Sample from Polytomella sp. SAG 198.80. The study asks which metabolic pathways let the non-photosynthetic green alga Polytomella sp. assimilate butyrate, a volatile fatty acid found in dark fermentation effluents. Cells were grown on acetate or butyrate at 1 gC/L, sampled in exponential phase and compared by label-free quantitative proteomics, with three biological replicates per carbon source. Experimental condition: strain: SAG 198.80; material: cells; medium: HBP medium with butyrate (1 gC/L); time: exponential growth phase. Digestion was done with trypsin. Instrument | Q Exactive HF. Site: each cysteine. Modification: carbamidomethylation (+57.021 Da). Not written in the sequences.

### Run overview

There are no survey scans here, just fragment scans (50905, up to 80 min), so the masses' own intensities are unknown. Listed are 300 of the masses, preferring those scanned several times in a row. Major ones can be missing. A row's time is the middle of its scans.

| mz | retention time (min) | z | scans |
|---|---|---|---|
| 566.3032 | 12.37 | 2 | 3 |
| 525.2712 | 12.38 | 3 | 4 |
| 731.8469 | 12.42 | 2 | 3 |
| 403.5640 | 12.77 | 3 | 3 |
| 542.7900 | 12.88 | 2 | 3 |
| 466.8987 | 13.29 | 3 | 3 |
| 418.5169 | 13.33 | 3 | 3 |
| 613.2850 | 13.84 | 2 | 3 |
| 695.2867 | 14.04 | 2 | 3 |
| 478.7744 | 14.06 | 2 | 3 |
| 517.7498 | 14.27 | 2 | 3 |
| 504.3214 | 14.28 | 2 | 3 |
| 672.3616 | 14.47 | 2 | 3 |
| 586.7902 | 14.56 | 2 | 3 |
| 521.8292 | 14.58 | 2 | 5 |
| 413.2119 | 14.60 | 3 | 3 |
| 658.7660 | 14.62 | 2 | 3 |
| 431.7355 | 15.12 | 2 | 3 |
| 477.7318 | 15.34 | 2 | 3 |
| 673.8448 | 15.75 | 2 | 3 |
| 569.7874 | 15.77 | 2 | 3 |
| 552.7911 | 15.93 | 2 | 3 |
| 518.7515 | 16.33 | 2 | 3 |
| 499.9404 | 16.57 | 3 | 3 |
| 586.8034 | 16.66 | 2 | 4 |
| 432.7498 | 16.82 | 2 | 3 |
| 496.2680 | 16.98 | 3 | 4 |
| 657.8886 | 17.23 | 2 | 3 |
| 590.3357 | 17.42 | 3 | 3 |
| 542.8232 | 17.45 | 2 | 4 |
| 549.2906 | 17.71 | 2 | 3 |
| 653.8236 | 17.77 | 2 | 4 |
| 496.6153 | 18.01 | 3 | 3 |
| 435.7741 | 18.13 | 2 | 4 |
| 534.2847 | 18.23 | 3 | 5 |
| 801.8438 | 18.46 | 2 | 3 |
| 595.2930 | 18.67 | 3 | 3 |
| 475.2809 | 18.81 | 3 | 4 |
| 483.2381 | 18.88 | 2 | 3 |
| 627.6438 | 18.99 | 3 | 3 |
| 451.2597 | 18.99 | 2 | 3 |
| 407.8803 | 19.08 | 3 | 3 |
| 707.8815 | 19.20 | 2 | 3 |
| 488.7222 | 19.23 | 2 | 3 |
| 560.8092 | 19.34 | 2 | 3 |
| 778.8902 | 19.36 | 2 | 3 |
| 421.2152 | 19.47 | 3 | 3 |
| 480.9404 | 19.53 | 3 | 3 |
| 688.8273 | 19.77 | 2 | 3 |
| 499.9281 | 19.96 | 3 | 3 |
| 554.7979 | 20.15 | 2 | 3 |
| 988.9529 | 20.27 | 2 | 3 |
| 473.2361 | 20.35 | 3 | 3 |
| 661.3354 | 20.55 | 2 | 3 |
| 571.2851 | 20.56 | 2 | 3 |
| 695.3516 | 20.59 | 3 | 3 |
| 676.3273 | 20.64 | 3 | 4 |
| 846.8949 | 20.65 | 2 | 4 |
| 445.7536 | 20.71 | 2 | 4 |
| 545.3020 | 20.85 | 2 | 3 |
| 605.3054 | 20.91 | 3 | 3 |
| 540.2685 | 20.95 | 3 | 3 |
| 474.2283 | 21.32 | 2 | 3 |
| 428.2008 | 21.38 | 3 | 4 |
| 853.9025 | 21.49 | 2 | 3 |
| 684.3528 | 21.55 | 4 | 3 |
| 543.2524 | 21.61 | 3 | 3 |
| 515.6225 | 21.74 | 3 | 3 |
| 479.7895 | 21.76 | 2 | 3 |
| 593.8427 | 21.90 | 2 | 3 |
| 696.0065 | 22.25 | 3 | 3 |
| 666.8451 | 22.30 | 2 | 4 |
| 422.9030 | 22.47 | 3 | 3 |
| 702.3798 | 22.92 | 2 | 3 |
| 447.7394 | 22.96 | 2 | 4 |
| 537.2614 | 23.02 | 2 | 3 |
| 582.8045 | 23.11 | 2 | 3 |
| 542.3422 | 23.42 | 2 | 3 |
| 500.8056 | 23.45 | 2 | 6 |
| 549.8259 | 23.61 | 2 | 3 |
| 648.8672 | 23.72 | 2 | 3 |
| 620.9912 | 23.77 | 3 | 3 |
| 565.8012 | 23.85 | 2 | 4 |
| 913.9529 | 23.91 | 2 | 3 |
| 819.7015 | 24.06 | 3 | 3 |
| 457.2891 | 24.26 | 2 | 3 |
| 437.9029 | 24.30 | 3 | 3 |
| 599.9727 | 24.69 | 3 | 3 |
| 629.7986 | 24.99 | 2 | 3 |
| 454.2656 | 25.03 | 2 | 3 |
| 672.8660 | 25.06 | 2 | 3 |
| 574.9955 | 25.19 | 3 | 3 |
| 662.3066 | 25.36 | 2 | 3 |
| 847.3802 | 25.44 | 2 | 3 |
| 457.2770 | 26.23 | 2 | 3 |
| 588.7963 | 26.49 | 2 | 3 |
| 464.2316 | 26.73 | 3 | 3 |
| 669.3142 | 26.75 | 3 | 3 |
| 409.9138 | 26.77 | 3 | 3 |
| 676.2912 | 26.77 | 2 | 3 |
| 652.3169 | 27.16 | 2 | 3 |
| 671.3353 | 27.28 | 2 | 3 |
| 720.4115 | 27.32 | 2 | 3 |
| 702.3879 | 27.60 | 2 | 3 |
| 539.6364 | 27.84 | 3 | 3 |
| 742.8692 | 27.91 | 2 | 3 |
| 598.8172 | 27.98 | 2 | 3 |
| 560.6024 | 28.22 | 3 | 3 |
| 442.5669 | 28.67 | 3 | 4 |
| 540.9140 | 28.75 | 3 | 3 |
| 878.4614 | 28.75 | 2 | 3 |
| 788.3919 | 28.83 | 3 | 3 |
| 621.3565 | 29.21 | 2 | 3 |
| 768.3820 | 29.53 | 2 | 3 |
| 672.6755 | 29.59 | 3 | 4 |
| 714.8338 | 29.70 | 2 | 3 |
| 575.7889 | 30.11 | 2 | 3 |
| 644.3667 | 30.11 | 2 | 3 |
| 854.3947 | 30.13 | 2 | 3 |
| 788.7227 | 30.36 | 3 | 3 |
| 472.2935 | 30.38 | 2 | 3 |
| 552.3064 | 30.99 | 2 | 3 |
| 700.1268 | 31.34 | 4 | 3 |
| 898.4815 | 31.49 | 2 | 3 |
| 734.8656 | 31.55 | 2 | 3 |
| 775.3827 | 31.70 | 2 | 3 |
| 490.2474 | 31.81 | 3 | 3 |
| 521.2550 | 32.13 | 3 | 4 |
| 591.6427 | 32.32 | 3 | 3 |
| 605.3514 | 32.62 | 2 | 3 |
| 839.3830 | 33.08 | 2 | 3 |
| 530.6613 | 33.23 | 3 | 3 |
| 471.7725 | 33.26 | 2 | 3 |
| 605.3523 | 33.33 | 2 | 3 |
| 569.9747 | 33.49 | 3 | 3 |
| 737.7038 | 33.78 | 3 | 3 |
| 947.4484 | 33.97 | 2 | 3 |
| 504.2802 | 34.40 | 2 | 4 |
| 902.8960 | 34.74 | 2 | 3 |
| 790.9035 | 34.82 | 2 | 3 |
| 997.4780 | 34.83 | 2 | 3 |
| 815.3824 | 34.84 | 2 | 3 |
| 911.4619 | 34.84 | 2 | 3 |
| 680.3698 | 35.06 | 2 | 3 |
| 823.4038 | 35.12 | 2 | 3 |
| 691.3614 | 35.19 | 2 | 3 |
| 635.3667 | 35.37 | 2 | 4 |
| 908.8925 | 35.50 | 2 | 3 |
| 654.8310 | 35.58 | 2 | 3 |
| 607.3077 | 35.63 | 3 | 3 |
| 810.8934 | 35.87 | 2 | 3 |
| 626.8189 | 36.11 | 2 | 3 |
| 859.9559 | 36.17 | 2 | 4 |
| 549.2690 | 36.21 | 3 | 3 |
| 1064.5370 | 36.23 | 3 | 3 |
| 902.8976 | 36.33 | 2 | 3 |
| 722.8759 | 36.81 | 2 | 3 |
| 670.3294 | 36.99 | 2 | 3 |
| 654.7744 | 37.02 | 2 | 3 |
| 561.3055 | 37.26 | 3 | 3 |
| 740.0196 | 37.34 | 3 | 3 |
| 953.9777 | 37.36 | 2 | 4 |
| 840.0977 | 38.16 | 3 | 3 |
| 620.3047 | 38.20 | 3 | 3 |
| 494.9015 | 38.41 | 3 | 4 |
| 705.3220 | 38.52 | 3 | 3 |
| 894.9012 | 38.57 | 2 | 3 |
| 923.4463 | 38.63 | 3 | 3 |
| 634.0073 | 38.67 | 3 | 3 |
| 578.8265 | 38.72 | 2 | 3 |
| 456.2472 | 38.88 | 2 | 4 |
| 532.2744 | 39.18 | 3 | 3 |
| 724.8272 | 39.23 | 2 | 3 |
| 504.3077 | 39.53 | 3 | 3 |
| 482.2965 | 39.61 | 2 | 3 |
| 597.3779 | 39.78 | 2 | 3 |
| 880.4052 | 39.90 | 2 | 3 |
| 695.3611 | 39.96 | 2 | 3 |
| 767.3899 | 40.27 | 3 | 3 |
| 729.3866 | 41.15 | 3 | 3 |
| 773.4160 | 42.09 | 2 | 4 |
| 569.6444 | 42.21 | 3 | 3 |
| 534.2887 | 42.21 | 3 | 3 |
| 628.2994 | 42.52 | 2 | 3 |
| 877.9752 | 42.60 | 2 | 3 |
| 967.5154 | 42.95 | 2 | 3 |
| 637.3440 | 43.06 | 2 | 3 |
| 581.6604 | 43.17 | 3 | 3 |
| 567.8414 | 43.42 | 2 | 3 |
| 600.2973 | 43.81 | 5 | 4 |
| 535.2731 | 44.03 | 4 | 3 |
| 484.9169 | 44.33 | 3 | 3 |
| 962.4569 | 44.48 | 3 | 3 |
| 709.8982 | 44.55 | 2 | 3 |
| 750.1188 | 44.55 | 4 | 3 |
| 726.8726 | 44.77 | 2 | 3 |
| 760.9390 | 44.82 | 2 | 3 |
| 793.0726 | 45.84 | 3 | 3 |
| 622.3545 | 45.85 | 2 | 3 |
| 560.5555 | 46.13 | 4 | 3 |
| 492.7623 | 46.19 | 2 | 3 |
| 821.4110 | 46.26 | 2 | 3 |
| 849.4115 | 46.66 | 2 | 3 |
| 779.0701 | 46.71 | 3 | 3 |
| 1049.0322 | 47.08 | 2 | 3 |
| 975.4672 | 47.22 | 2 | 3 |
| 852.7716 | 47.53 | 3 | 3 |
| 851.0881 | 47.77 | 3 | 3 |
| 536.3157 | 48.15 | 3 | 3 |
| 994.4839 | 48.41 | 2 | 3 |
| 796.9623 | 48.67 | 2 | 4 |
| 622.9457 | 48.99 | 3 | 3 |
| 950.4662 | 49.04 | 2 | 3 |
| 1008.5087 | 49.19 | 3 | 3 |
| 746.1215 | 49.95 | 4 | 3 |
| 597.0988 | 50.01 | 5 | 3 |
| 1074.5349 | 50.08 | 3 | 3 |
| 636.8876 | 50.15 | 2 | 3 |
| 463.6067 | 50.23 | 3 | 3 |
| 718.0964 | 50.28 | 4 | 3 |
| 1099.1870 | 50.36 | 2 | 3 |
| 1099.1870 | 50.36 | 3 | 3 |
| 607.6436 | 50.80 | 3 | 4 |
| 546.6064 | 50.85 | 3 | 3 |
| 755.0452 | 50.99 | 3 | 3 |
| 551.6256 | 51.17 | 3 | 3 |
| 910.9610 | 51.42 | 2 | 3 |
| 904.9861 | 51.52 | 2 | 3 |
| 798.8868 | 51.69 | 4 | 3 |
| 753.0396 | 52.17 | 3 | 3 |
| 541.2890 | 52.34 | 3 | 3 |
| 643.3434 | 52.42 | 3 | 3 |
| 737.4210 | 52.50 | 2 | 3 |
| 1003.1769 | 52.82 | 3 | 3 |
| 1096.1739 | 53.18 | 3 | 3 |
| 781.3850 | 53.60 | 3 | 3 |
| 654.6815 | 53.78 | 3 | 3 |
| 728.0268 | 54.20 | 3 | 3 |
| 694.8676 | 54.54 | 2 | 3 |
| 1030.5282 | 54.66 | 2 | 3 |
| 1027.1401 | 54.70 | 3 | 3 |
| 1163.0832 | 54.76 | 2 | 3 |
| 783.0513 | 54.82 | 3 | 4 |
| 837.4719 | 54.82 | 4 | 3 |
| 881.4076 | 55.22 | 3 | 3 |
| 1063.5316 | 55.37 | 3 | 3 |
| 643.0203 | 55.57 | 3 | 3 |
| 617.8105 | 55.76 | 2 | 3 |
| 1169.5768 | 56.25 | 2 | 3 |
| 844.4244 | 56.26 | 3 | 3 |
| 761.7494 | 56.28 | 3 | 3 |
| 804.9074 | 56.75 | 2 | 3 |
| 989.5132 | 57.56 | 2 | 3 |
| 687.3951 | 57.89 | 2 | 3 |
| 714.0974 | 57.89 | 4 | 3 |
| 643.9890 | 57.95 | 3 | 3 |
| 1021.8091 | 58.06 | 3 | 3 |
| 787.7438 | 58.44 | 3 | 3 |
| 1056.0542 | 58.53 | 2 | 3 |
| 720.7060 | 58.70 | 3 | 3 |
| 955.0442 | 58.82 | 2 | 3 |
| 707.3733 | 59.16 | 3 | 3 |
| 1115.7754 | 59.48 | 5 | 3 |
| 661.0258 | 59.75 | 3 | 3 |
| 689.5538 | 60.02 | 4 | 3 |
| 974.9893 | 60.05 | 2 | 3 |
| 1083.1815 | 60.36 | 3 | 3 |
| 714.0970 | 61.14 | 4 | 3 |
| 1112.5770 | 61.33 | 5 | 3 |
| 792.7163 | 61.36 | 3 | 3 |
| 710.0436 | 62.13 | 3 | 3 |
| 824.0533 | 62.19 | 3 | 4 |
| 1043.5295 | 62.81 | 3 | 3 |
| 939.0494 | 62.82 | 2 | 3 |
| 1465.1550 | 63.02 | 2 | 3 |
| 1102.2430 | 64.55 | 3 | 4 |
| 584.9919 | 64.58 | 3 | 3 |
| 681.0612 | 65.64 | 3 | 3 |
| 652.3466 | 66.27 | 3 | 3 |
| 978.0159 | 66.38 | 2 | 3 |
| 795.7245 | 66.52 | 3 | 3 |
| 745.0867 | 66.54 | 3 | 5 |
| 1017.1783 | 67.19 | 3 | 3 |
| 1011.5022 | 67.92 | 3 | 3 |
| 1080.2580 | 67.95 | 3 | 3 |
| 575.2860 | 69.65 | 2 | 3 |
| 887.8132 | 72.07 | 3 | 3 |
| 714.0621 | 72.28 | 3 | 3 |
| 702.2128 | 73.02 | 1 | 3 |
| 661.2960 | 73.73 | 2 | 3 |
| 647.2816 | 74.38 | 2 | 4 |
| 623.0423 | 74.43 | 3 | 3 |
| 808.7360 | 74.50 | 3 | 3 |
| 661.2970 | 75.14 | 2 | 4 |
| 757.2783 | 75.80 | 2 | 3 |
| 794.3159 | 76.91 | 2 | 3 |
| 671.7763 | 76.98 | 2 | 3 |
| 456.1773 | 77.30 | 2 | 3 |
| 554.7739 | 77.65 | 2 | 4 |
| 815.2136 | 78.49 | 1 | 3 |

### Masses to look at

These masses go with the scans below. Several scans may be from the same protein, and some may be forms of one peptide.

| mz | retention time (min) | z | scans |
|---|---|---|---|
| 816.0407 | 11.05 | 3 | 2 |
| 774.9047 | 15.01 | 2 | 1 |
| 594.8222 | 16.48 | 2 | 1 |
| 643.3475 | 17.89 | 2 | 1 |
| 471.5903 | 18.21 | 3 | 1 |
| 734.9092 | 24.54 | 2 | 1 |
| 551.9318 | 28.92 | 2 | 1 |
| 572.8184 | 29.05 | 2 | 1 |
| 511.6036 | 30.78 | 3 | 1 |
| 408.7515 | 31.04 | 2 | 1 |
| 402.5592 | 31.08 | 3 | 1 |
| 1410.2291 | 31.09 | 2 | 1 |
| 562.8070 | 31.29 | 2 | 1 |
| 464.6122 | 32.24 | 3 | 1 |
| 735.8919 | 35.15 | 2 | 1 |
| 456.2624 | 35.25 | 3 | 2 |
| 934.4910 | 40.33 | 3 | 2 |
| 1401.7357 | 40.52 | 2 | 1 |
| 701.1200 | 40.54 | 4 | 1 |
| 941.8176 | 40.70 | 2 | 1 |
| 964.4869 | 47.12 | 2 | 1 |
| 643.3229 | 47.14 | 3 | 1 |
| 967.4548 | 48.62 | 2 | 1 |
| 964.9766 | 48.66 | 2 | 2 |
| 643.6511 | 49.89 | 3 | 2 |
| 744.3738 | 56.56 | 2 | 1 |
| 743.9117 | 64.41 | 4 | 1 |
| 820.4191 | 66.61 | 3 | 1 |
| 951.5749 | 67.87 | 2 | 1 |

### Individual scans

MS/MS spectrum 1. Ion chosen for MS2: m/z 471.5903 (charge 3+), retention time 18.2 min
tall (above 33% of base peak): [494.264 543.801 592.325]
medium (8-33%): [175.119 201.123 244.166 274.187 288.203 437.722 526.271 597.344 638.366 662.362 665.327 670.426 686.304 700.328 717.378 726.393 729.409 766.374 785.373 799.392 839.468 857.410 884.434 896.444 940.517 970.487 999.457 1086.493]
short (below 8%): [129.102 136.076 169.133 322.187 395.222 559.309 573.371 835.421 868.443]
Likeliest peptide: LDPVIGRDEELR as its M+1 isotope - 99%
Source protein: AAA+ ATPase domain-containing protein (PPAR00522_LOCUS14052, A0A7S0V7E5, Polytomella parva)
Assignments: 592.33 = y10++, 494.26 = y8++, 543.80 = y9++, 970.49 = y8-NH3, 857.41 = y7-NH3, 201.12 = a2, 288.20 = y2, 175.12 = y1, 437.72 = y7++, 638.37 = int(PVIGRD), 395.22 = y10+++

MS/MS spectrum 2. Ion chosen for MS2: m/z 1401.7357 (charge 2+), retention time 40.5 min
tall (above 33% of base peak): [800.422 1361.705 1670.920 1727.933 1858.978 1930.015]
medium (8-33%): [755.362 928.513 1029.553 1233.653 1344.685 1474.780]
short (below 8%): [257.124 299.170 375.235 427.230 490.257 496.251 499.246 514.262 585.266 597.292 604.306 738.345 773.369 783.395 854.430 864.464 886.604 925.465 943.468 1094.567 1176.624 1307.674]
Likeliest peptide: AVQQSTGTVAMGPVIQGFTKPVNDLSR as its M+1 isotope - 99%
Source protein: Phosphate acetyltransferase (PPAR00522_LOCUS16379, A0A7S0VCB8, Polytomella parva)
Assignments: 1727.93 = y16, 1930.02 = y18, 1858.98 = y17, 800.42 = y7, 1670.92 = y15, 1361.71 = y12, 1233.65 = y11, 1474.78 = y13, 1344.69 = y12-NH3, 928.51 = y8, 1029.55 = y9, 755.36 = b8-H2O, 1176.62 = y10, 854.43 = b9-H2O, 1307.67 = y25-NH3++, 943.47 = b10, 375.24 = y3, 925.47 = b10-H2O, 604.31 = y5, 783.40 = y7-NH3, 427.23 = b4, 597.29 = b6-H2O, 864.46 = y16++, 773.37 = b8, 514.26 = b5, 299.17 = b3, 257.12 = int(QQ), 490.26 = y4, 496.25 = b5-H2O

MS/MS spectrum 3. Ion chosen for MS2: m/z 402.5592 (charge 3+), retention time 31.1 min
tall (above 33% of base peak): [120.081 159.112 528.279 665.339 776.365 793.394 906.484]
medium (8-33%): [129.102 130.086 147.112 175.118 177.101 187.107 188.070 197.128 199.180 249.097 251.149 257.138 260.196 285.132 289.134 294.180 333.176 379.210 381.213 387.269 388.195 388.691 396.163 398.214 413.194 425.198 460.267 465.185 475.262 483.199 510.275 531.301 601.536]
Likeliest peptide: SVLLQHFSFK - 99%
Source protein: Anaphase-promoting complex subunit 4 WD40 domain-containing protein (PPAR00522_LOCUS13987, A0A7S0V747, Polytomella parva)
Assignments: 665.34 = y5, 776.37 = y6-NH3, 159.11 = a2, 906.48 = y7, 528.28 = y4, 793.39 = y6, 120.08 = immonium F, 381.21 = y3, 129.10 = y1-H2O, 285.13 = int(HF), 388.69 = y6-NH3++, 147.11 = y1, 413.19 = int(QHF), 187.11 = b2, 294.18 = y2, 130.09 = y1-NH3, 388.20 = y6-H2O++, 379.21 = int(LQH), 333.18 = y5++, 257.14 = int(HF-CO), 510.28 = y4-H2O

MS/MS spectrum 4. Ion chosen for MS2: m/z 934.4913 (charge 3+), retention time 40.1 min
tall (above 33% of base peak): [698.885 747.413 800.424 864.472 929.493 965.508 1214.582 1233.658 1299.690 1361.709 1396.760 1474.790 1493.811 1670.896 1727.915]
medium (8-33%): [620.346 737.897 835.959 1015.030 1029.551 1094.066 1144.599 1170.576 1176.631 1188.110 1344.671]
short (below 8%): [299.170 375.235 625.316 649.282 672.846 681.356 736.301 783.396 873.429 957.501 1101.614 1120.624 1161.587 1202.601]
Likeliest peptide: AVQQSTGTVAMGPVIQGFTKPVNDLSR - 99%
Source protein: Phosphate acetyltransferase (PPAR00522_LOCUS16379, A0A7S0VCB8, Polytomella parva)
Assignments: 1361.71 = y12, 1233.66 = y11, 800.42 = y7, 1727.92 = y16, 864.47 = y16++, 1474.79 = y13, 965.51 = y18++, 1670.90 = y15, 1188.11 = y23++, 835.96 = y15++, 1344.67 = y12-NH3, 1015.03 = y19++, 1176.63 = y10, 1029.55 = y9, 1144.60 = y22++, 1094.07 = y21++, 737.90 = y13++, 783.40 = y7-NH3, 672.85 = y12-NH3++, 375.24 = y3, 681.36 = y12++, 299.17 = b3

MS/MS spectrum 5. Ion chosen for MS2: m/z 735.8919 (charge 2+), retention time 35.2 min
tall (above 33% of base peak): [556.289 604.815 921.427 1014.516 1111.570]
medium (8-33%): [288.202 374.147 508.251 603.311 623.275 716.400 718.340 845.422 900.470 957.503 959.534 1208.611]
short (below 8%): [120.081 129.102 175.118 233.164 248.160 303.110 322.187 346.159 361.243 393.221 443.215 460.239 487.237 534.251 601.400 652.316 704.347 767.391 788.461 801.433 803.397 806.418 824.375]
Likeliest peptide: FIPPGGPSLAEDLR as its M+2 isotope - 99%
Source protein: Radial spoke head protein 9 homolog (PPAR00522_LOCUS14047, A0A7S0V3D7, Polytomella parva)
Assignments: 604.82 = y12++, 1111.57 = y11, 1014.52 = y10, 556.29 = y11++, 1208.61 = y12, 288.20 = y2, 957.50 = y9, 900.47 = y8, 716.40 = y6, 603.31 = y5, 175.12 = y1, 120.08 = immonium F, 233.16 = a2

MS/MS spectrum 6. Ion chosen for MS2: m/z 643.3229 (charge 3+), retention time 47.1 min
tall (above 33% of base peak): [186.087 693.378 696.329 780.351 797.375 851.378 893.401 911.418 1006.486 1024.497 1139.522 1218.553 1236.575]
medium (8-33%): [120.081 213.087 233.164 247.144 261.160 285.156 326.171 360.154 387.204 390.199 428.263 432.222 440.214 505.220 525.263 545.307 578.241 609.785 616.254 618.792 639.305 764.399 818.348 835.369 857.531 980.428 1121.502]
Likeliest peptide: ANVFIFPDLNTGNNTYK - 99%
Source protein: Phosphate acetyltransferase (PPAR00522_LOCUS16379, A0A7S0VCB8, Polytomella parva)
Assignments: 911.42 = y8, 696.33 = y6, 1218.55 = y11-H2O, 797.38 = y7, 893.40 = y8-H2O, 1236.58 = y11, 1139.52 = y10, 1024.50 = y9, 1006.49 = y9-H2O, 780.35 = y7-NH3, 186.09 = b2, 1121.50 = y10-H2O, 285.16 = b3, 609.79 = y11-H2O++, 618.79 = y11++, 432.22 = b4, 213.09 = int(PD), 233.16 = int(FI-CO), 120.08 = immonium F, 360.15 = int(FPD), 440.21 = int(PDLN), 261.16 = int(FI), 525.26 = y4, 639.31 = y5, 545.31 = b5, 326.17 = int(PDL), 247.14 = int(VF)

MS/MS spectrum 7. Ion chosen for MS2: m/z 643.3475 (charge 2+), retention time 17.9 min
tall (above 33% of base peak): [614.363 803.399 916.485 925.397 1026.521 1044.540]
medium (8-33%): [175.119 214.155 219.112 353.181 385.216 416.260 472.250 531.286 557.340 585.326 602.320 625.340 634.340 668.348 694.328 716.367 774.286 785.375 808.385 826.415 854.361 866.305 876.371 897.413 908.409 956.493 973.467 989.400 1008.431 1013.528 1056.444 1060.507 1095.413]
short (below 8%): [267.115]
Likeliest peptide: QIQLSNADLQR - 99%
Source protein: Uncharacterized protein (PPAR00522_LOCUS19478, A0A7S0VFV0, Polytomella parva)
Assignments: 1044.54 = y9, 803.40 = y7, 916.49 = y8, 1026.52 = y9-H2O, 716.37 = y6, 634.34 = p-H2O++, 416.26 = y3, 353.18 = b3-NH3, 175.12 = y1, 214.16 = a2, 602.32 = y5, 531.29 = y4

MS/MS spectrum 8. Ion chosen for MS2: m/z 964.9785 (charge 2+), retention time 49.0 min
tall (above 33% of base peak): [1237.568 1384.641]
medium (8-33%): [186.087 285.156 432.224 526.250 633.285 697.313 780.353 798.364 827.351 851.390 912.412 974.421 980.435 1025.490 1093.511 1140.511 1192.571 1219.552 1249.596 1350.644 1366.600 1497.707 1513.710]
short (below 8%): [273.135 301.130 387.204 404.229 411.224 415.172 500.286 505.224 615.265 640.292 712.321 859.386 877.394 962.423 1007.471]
Against scan 6, the neutral mass is about 1.00 Da heavier. The peaks in common include scan 6's b2, b3 and b4. Moved by the same mass: scan 6's y4 to 526.25, y5 to 640.29, y6 to 697.31, y7 to 798.36, y8 to 912.41.
Likeliest peptide: ANVFIFPDLNTGNN(+0.98)TYK - 95%
Source protein: Phosphate acetyltransferase (PPAR00522_LOCUS16379, A0A7S0VCB8, Polytomella parva)
Assignments: 1237.57 = y11, 1384.64 = y12, 1219.55 = y11-H2O, 1025.49 = y9, 285.16 = b3, 1140.51 = y10, 798.36 = y7, 697.31 = y6, 780.35 = y7-H2O, 912.41 = y8, 432.22 = b4, 526.25 = y4, 186.09 = b2, 1007.47 = y9-H2O, 640.29 = y5, 411.22 = y3, 404.23 = a4

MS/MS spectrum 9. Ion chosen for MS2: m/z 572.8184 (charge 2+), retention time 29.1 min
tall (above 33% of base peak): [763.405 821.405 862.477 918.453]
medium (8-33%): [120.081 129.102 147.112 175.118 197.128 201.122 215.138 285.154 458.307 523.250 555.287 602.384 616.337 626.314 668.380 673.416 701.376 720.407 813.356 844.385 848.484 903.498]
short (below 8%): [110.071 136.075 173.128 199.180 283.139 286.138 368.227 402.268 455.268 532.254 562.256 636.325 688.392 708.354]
Likeliest peptide: LIPGQIFNDK - 85%
Source protein: Cyclic nucleotide-binding domain-containing protein (PPAR00522_LOCUS985, A0A7S0YDM1, Polytomella parva)
Assignments: 821.41 = y7, 918.45 = y8, 129.10 = y1-H2O, 120.08 = immonium F, 523.25 = y4, 147.11 = y1, 199.18 = a2, 636.33 = y5

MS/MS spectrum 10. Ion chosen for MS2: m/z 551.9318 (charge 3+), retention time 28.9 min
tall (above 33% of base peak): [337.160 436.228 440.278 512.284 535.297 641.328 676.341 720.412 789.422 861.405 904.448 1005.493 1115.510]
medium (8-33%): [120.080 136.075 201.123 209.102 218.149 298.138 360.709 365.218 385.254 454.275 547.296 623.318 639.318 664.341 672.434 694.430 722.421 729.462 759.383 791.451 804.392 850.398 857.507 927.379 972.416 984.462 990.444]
Likeliest peptide: AHQVVEEGYEFFAK - 99%
Source protein: Serine/threonine-protein phosphatase (PPAR00522_LOCUS22106, A0A7S0VX43, Polytomella parva)
Assignments: 436.23 = b4, 337.16 = b3, 641.33 = y5, 861.41 = y7, 535.30 = b5, 512.28 = y4, 664.34 = b6, 804.39 = y6, 365.22 = y3, 623.32 = y5-H2O, 136.08 = immonium Y, 209.10 = b2, 990.44 = y8, 218.15 = y2, 850.40 = b8, 201.12 = y2-NH3, 120.08 = immonium F

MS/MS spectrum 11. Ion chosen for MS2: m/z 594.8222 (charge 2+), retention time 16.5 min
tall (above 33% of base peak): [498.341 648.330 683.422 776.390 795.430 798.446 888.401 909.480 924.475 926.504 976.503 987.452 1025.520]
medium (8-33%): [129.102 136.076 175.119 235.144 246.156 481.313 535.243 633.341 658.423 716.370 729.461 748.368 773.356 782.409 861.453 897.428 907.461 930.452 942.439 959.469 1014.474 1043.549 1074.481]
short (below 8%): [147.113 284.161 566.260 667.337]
Likeliest peptide: VYQDGQPLIR - 99%
Source protein: Cyclic nucleotide-binding domain-containing protein (PPAR00522_LOCUS985, A0A7S0YDM1, Polytomella parva)
Assignments: 926.50 = y8, 798.45 = y7, 683.42 = y6, 909.48 = y8-NH3, 498.34 = y4, 136.08 = immonium Y, 175.12 = y1, 235.14 = a2, 481.31 = y4-NH3

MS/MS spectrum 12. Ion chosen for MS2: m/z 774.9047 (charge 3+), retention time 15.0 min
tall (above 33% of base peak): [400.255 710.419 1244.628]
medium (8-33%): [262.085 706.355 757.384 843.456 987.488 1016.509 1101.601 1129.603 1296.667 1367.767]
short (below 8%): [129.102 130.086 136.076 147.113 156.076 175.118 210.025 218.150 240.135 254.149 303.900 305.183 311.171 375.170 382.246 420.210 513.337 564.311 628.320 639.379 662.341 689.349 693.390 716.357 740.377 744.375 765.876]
Likeliest peptide: no reliable match
Seems to contain ions of: GSLYERPVNIDSAK [z=2] - 147.11 = y1, 218.15 = y2, 305.18 = y3, 420.21 = y4, 706.36 = b6, 843.46 = y8, 1016.51 = b9, 1129.60 = b10, 1244.63 = b11

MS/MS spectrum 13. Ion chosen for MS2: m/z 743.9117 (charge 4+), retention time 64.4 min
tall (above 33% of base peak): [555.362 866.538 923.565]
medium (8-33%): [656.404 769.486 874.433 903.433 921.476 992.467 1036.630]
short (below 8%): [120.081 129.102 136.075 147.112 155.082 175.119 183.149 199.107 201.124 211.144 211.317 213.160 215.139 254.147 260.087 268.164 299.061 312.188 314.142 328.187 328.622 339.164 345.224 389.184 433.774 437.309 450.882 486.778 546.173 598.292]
Likeliest peptide: ATSPTPIILLVNQASGDEELGPLTPLGLR - 90%
Source protein: Alpha-glucan water dikinase phosphohistidine-like domain-containing protein (PPAR00522_LOCUS15302, A0A7S0VAE2, Polytomella parva)
Assignments: 923.57 = y9, 555.36 = y5, 866.54 = y8, 656.40 = y6, 769.49 = y7, 433.77 = y8++, 437.31 = int(PIIL), 183.15 = int(PI-CO), 211.14 = int(PI), 175.12 = y1, 345.22 = y3, 215.14 = int(LT), 339.16 = b4-H2O, 268.16 = int(LGP), 213.16 = int(LV), 155.08 = b2-H2O, 199.11 = int(PT), 314.14 = int(NQA), 260.09 = int(SGD)

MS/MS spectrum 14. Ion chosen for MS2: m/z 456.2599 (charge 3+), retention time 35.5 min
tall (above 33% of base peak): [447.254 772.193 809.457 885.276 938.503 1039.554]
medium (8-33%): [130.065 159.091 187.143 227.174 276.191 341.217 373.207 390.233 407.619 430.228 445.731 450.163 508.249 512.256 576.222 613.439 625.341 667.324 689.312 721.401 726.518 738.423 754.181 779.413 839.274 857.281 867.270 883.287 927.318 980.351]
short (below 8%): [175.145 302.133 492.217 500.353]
Likeliest peptide: LTLTEALLHAER - 99%
Source protein: Uncharacterized protein (PPAR00522_LOCUS19478, A0A7S0VFV0, Polytomella parva)
Assignments: 938.50 = y8, 1039.55 = y9, 809.46 = y7, 625.34 = y5, 738.42 = y6, 512.26 = y4, 721.40 = y6-NH3, 187.14 = a2, 302.13 = int(TEA)

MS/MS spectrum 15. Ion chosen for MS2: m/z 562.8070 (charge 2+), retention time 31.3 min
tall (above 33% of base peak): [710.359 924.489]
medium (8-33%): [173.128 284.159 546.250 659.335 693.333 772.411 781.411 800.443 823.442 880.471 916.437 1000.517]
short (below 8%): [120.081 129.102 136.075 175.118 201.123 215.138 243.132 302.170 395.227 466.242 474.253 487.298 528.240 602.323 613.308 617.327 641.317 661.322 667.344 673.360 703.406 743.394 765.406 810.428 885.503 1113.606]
Likeliest peptide: TVTIPFYQR - 99%
Source protein: Cytochrome b5 heme-binding domain-containing protein (PPAR00522_LOCUS17391, A0A7S0VAG2, Polytomella parva)
Assignments: 710.36 = y5, 924.49 = y7, 823.44 = y6, 693.33 = y5-NH3, 173.13 = a2, 284.16 = b3-H2O, 613.31 = y4, 201.12 = b2, 302.17 = b3, 215.14 = int(TI), 136.08 = immonium Y, 120.08 = immonium F, 466.24 = y3, 175.12 = y1

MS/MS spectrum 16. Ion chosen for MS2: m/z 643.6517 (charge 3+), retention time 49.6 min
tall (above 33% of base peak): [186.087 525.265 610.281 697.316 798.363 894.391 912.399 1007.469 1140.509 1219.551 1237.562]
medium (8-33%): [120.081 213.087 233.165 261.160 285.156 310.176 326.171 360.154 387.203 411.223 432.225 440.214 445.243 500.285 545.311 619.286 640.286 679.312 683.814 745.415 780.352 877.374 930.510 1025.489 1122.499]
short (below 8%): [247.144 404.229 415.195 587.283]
Same neutral mass as scan 8, in a different charge state. A modification may sit on another residue here, which would move the fragments between the two sites. The peaks in common include scan 8's y3, y5, y6, y7, y8, y9, y10 and y11.
Likeliest peptide: ANVFIFPDLNTGN(+0.98)NTYK - 90%; or ANVFIFPDLNTGNN(+0.98)TYK - 5%
The doubt is over which residue is modified.
Source protein: Phosphate acetyltransferase (PPAR00522_LOCUS16379, A0A7S0VCB8, Polytomella parva)
Assignments (first sequence): 697.32 = y6, 798.36 = y7, 912.40 = y8, 894.39 = y8-H2O, 1219.55 = y11-H2O, 525.27 = y4, 1237.56 = y11, 1140.51 = y10, 1007.47 = y9-H2O, 186.09 = b2, 610.28 = y11-H2O++, 1025.49 = y9, 1122.50 = y10-H2O, 640.29 = y5, 285.16 = b3, 683.81 = y12-H2O++, 432.23 = b4, 213.09 = int(PD), 233.17 = int(FI-CO), 780.35 = y7-H2O, 545.31 = b5, 261.16 = int(FI), 411.22 = y3, 120.08 = immonium F, 360.15 = int(FPD), 619.29 = y11++, 310.18 = y2, 440.21 = int(PDLN), 326.17 = int(PDL), 679.31 = y6-H2O, 404.23 = a4, 415.20 = b4-NH3, 247.14 = int(VF)

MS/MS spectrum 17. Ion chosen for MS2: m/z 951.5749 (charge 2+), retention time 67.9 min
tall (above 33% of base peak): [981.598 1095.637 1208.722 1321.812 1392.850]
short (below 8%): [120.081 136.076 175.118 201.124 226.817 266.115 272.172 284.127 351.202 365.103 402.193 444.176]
Likeliest peptide: EGPLLALLNPLTLITAPR - 90%
Source protein: Uncharacterized protein (PPAR00522_LOCUS7565, A0A7S0UT16, Polytomella parva)
Assignments: 1392.85 = y13, 1208.72 = y11, 1095.64 = y10, 1321.81 = y12, 981.60 = y9, 266.12 = b3-H2O, 284.13 = b3, 272.17 = y2, 175.12 = y1

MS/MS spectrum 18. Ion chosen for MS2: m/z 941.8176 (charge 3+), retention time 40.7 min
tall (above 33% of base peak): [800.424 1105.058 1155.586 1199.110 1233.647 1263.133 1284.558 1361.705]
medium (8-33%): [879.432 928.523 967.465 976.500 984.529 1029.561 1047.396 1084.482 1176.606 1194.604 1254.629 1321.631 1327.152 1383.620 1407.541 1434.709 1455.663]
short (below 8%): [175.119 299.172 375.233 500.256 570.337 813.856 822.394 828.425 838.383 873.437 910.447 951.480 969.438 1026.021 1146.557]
Likeliest peptide: unidentified

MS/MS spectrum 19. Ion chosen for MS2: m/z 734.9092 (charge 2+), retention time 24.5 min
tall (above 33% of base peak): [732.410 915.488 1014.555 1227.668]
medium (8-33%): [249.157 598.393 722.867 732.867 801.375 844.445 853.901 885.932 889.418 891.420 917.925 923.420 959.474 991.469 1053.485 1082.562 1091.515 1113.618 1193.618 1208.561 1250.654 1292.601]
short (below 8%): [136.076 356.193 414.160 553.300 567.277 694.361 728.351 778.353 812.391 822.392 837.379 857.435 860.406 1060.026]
Likeliest peptide: IQNVVAEQALVER - 90%
Source protein: Protein transport protein SEC31 (PPAR00522_LOCUS7136, A0A7S0YDQ5, Polytomella parva)
Assignments: 1014.56 = y9, 1227.67 = y11, 915.49 = y8, 1113.62 = y10, 844.45 = y7, 356.19 = b3

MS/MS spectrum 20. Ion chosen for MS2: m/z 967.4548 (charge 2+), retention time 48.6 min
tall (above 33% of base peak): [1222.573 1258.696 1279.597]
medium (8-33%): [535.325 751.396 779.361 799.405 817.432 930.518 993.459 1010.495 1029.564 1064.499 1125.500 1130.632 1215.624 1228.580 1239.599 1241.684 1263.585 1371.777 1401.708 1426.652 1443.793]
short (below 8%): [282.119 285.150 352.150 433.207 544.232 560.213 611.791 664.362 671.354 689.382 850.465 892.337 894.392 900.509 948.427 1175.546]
Likeliest peptide: GVSYTFGPDCVSEFLQK - 99%
Source protein: Serine/threonine-protein phosphatase (PPAR00522_LOCUS22106, A0A7S0VX43, Polytomella parva)
Assignments: 1279.60 = y11, 1222.57 = y10, 1426.65 = y12, 751.40 = y6, 1010.50 = y8, 535.33 = y4, 993.46 = y8-NH3, 664.36 = y5, 850.47 = y7, 611.79 = y10++, 352.15 = int(SYT)

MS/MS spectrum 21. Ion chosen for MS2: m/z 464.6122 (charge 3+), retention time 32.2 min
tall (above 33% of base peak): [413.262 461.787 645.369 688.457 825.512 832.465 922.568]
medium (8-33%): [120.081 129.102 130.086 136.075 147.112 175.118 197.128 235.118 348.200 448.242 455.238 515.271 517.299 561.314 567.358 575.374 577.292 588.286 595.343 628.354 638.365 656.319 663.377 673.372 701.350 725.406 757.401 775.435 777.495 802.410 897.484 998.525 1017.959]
Likeliest peptide: VQLEPHLTLTLK - 90%
Source protein: Radial spoke head protein 9 homolog (PPAR00522_LOCUS14047, A0A7S0V3D7, Polytomella parva)
Assignments: 922.57 = y8, 688.46 = y6, 825.51 = y7, 461.79 = y8++, 413.26 = y7++, 638.37 = y11-NH3++, 575.37 = y5, 517.30 = y9-H2O++, 147.11 = y1, 129.10 = y1-H2O, 663.38 = int(PHLTLT), 235.12 = int(PH), 348.20 = int(PHL), 130.09 = y1-NH3

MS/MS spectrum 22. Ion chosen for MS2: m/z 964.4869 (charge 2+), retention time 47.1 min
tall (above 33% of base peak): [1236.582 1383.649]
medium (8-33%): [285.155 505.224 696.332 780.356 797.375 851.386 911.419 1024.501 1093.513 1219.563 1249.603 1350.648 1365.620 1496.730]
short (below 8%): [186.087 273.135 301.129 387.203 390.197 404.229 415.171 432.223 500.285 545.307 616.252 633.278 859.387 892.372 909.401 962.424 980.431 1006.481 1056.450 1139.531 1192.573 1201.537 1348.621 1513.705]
Same neutral mass as scan 6, in a different charge state and at about the same time. The peaks in common include scan 6's b4, b5, y6, y7, y8, y9, y10 and y11.
Likeliest peptide: ANVFIFPDLNTGNNTYK - 90%
Source protein: Phosphate acetyltransferase (PPAR00522_LOCUS16379, A0A7S0VCB8, Polytomella parva)
Assignments: 1236.58 = y11, 1383.65 = y12, 1219.56 = y11-NH3, 1024.50 = y9, 911.42 = y8, 285.16 = b3, 1496.73 = y13, 797.38 = y7, 696.33 = y6, 780.36 = y7-NH3, 432.22 = b4, 1139.53 = y10, 186.09 = b2, 404.23 = a4, 545.31 = b5

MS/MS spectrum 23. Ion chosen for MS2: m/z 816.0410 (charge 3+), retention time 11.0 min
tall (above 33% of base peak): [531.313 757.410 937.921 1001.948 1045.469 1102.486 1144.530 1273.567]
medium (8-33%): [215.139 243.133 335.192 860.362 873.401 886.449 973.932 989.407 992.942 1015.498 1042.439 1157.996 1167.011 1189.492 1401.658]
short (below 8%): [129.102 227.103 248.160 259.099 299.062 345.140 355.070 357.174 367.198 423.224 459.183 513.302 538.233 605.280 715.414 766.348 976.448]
Likeliest peptide: IENSGAESEQKEEEEPEPVSTK - 99%
Source protein: Cytochrome b5 heme-binding domain-containing protein (PPAR00522_LOCUS17391, A0A7S0VAG2, Polytomella parva)
Assignments: 757.41 = y7, 1273.57 = y11, 531.31 = y5, 1102.49 = y20++, 1001.95 = y18++, 1144.53 = y10, 1045.47 = y19++, 937.92 = y16++, 1167.01 = y21++, 1015.50 = y9, 1401.66 = y12, 1158.00 = y21-H2O++, 886.45 = y8, 873.40 = y15++, 243.13 = b2, 215.14 = a2, 335.19 = y3, 992.94 = y18-H2O++, 423.22 = int(PEPV), 513.30 = y5-H2O, 345.14 = int(SEQ), 129.10 = y1-H2O, 248.16 = y2, 357.17 = b3, 227.10 = int(EP)

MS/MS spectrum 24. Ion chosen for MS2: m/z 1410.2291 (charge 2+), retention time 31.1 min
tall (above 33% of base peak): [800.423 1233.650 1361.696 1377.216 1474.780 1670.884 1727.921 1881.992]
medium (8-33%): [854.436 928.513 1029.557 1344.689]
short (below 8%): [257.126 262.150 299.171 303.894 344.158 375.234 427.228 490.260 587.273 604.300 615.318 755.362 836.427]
Likeliest peptide: AVQQSTGTVAM(+15.99)GPVIQGFTKPVNDLSR as its M+2 isotope - 99%
Source protein: Phosphate acetyltransferase (PPAR00522_LOCUS16379, A0A7S0VCB8, Polytomella parva)
Assignments: 800.42 = y7, 1727.92 = y16, 1377.22 = p-CH4SO++, 1361.70 = y12, 1233.65 = y11, 1474.78 = y13, 1670.88 = y15, 928.51 = y8, 1029.56 = y9, 1344.69 = y12-NH3, 854.44 = b9-H2O, 755.36 = b8-H2O, 604.30 = y5, 375.23 = y3, 490.26 = y4, 615.32 = b6, 587.27 = y5-NH3, 299.17 = b3, 427.23 = b4, 262.15 = y2

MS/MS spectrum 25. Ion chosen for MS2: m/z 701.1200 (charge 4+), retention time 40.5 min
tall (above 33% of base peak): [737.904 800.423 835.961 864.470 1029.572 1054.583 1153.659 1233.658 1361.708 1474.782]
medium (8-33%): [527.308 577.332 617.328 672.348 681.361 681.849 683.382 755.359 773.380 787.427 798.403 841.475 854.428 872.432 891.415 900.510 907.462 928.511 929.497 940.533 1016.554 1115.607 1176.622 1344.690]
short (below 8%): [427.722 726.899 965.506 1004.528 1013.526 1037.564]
Same neutral mass as scan 4, in a different charge state and at about the same time. Shared peaks include scan 4's y11, y12, y12++, y13, y13++, y15++, y16++ and y18++.
Likeliest peptide: AVQQSTGTVAMGPVIQGFTKPVNDLSR - 90%
Source protein: Phosphate acetyltransferase (PPAR00522_LOCUS16379, A0A7S0VCB8, Polytomella parva)
Assignments: 800.42 = y7, 1233.66 = y11, 1361.71 = y12, 835.96 = y15++, 864.47 = y16++, 737.90 = y13++, 1474.78 = y13, 1029.57 = y9, 755.36 = b8-H2O, 672.35 = y12-H2O++, 1176.62 = y10, 681.36 = y12++, 928.51 = y8, 773.38 = b8, 1344.69 = y12-NH3, 872.43 = b9, 854.43 = b9-H2O, 617.33 = y11++, 787.43 = y14++, 965.51 = y18++

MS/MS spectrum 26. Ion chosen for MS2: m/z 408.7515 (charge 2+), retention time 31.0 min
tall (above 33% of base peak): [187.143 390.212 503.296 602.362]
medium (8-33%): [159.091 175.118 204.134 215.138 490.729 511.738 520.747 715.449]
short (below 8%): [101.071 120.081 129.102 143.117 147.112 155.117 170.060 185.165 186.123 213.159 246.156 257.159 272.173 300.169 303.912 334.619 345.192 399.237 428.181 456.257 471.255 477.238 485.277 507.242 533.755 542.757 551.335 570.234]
Likeliest peptide: TLVLWGK - 99%
Source protein: Radial spoke head protein 9 homolog (PPAR00522_LOCUS14047, A0A7S0V3D7, Polytomella parva)
Assignments: 390.21 = y3, 602.36 = y5, 187.14 = a2, 503.30 = y4, 204.13 = y2, 215.14 = b2, 159.09 = immonium W, 715.45 = y6, 456.26 = int(VLWG), 185.17 = int(LV-CO), 147.11 = y1, 213.16 = int(LV), 129.10 = y1-H2O, 399.24 = int(VLW), 300.17 = int(LW), 272.17 = int(LW-CO), 186.12 = y2-H2O

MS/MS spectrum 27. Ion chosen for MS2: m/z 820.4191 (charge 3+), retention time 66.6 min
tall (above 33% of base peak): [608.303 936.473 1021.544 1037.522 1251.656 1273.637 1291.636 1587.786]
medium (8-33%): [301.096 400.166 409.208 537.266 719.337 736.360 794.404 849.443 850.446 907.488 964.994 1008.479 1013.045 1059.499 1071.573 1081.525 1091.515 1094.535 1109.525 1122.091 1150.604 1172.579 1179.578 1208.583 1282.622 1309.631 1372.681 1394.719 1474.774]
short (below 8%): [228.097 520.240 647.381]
Likeliest peptide: unknown

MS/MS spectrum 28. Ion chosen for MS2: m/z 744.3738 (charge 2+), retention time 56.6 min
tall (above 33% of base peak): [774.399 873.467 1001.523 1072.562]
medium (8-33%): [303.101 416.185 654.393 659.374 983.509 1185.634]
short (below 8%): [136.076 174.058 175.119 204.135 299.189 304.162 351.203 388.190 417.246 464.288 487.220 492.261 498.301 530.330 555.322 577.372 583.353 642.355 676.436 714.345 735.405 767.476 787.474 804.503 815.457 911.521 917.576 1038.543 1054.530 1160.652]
Likeliest peptide: (+42.01)-MEIAQVDEIIER - 99%
Source protein: Serine/threonine-protein phosphatase (PPAR00522_LOCUS22106, A0A7S0VX43, Polytomella parva)
Assignments: 1072.56 = y9, 1001.52 = y8, 774.40 = y6, 873.47 = y7, 983.51 = y8-H2O, 659.37 = y5, 303.10 = b2, 416.19 = b3, 487.22 = b4, 530.33 = y4, 417.25 = y3, 174.06 = b1, 388.19 = a3, 492.26 = y8-H2O++, 175.12 = y1, 304.16 = y2, 714.35 = b6

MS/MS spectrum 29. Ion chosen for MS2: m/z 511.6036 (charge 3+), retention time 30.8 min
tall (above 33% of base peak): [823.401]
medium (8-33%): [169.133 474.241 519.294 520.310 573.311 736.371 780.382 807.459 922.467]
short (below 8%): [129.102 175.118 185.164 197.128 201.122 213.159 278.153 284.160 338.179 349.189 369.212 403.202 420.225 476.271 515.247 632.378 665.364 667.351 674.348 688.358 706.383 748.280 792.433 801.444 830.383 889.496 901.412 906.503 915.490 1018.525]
Likeliest peptide: DTGLKGEEAIVAAMK - 90%
Source protein: Cyclic nucleotide-binding domain-containing protein (PPAR00522_LOCUS985, A0A7S0YDM1, Polytomella parva)
Assignments: 519.29 = y5, 1018.53 = y10, 901.41 = b9, 420.23 = y4, 129.10 = y1-H2O, 830.38 = b8, 403.20 = y4-NH3, 632.38 = y6, 349.19 = y3, 278.15 = y2

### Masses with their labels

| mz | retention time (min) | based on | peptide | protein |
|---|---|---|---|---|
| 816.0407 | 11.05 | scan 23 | IENSGAESEQKEEEEPEPVSTK | Cytochrome b5 heme-binding domain-containing protein (A0A7S0VAG2) |
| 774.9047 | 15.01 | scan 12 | no label | - |
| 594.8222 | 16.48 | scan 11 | VYQDGQPLIR | Cyclic nucleotide-binding domain-containing protein (A0A7S0YDM1) |
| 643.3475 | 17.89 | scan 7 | QIQLSNADLQR | Uncharacterized protein (A0A7S0VFV0) |
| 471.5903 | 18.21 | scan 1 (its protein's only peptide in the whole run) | LDPVIGRDEELR as its M+1 isotope | AAA+ ATPase domain-containing protein (A0A7S0V7E5) (rests on one peptide) |
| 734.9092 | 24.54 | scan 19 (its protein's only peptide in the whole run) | IQNVVAEQALVER | Protein transport protein SEC31 (A0A7S0YDQ5) (rests on one peptide) |
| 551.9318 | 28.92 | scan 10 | AHQVVEEGYEFFAK | Serine/threonine-protein phosphatase (A0A7S0VX43) |
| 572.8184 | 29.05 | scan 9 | LIPGQIFNDK | Cyclic nucleotide-binding domain-containing protein (A0A7S0YDM1) |
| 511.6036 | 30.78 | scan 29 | DTGLKGEEAIVAAMK | Cyclic nucleotide-binding domain-containing protein (A0A7S0YDM1) |
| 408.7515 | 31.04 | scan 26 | TLVLWGK | Radial spoke head protein 9 homolog (A0A7S0V3D7) |
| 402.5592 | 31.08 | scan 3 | SVLLQHFSFK | Anaphase-promoting complex subunit 4 WD40 domain-containing protein (A0A7S0V747) |
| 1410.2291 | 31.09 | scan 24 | AVQQSTGTVAM(+15.99)GPVIQGFTKPVNDLSR as its M+2 isotope | Phosphate acetyltransferase (A0A7S0VCB8) |
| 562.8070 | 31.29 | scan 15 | TVTIPFYQR | Cytochrome b5 heme-binding domain-containing protein (A0A7S0VAG2) |
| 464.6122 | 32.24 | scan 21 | VQLEPHLTLTLK | Radial spoke head protein 9 homolog (A0A7S0V3D7) |
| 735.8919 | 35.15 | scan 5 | FIPPGGPSLAEDLR as its M+2 isotope | Radial spoke head protein 9 homolog (A0A7S0V3D7) |
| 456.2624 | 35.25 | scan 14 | LTLTEALLHAER | Uncharacterized protein (A0A7S0VFV0) |
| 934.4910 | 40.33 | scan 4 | AVQQSTGTVAMGPVIQGFTKPVNDLSR | Phosphate acetyltransferase (A0A7S0VCB8) |
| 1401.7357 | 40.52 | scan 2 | AVQQSTGTVAMGPVIQGFTKPVNDLSR as its M+1 isotope | Phosphate acetyltransferase (A0A7S0VCB8) |
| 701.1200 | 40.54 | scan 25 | AVQQSTGTVAMGPVIQGFTKPVNDLSR | Phosphate acetyltransferase (A0A7S0VCB8) |
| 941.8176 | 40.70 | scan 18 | no label | - |
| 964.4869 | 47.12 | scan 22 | ANVFIFPDLNTGNNTYK | Phosphate acetyltransferase (A0A7S0VCB8) |
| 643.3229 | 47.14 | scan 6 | ANVFIFPDLNTGNNTYK | Phosphate acetyltransferase (A0A7S0VCB8) |
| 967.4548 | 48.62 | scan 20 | GVSYTFGPDCVSEFLQK | Serine/threonine-protein phosphatase (A0A7S0VX43) |
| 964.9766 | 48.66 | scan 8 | ANVFIFPDLNTGNN(+0.98)TYK | Phosphate acetyltransferase (A0A7S0VCB8) |
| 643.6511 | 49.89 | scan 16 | ANVFIFPDLNTGN(+0.98)NTYK (site uncertain) | Phosphate acetyltransferase (A0A7S0VCB8) |
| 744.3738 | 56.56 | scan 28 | (+42.01)-MEIAQVDEIIER | Serine/threonine-protein phosphatase (A0A7S0VX43) |
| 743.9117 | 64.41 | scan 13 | ATSPTPIILLVNQASGDEELGPLTPLGLR | Alpha-glucan water dikinase phosphohistidine-like domain-containing protein (A0A7S0VAE2) |
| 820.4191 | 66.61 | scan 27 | no label | - |
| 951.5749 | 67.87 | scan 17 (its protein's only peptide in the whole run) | EGPLLALLNPLTLITAPR | Uncharacterized protein (A0A7S0UT16) (rests on one peptide) |

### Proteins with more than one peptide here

- Scans 2, 4, 6, 8, 16, 22, 24 and 25: 2 peptides of Phosphate acetyltransferase (PPAR00522_LOCUS16379, A0A7S0VCB8, Polytomella parva). These scans cover residues 514-557 of its 583 residues.
- Scans 5, 21 and 26: 3 peptides of Radial spoke head protein 9 homolog (PPAR00522_LOCUS14047, A0A7S0V3D7, Polytomella parva). These scans cover residues 2-13, 45-51 and 202-215 of its 268 residues.
- Scans 7 and 14: 2 peptides of Uncharacterized protein (PPAR00522_LOCUS19478, A0A7S0VFV0, Polytomella parva). These scans cover residues 119-129 and 298-309 of its 450 residues.
- Scans 9, 11 and 29: 3 peptides of Cyclic nucleotide-binding domain-containing protein (PPAR00522_LOCUS985, A0A7S0YDM1, Polytomella parva). These scans cover residues 325-334, 539-553 and 715-724 of its 780 residues.
- Scans 10, 20 and 28: 3 peptides of Serine/threonine-protein phosphatase (PPAR00522_LOCUS22106, A0A7S0VX43, Polytomella parva). These scans cover residues 1-12, 219-235 and 244-257 of its 304 residues.
- Scans 15 and 23: 2 peptides of Cytochrome b5 heme-binding domain-containing protein (PPAR00522_LOCUS17391, A0A7S0VAG2, Polytomella parva). These scans cover residues 79-109 of its 133 residues.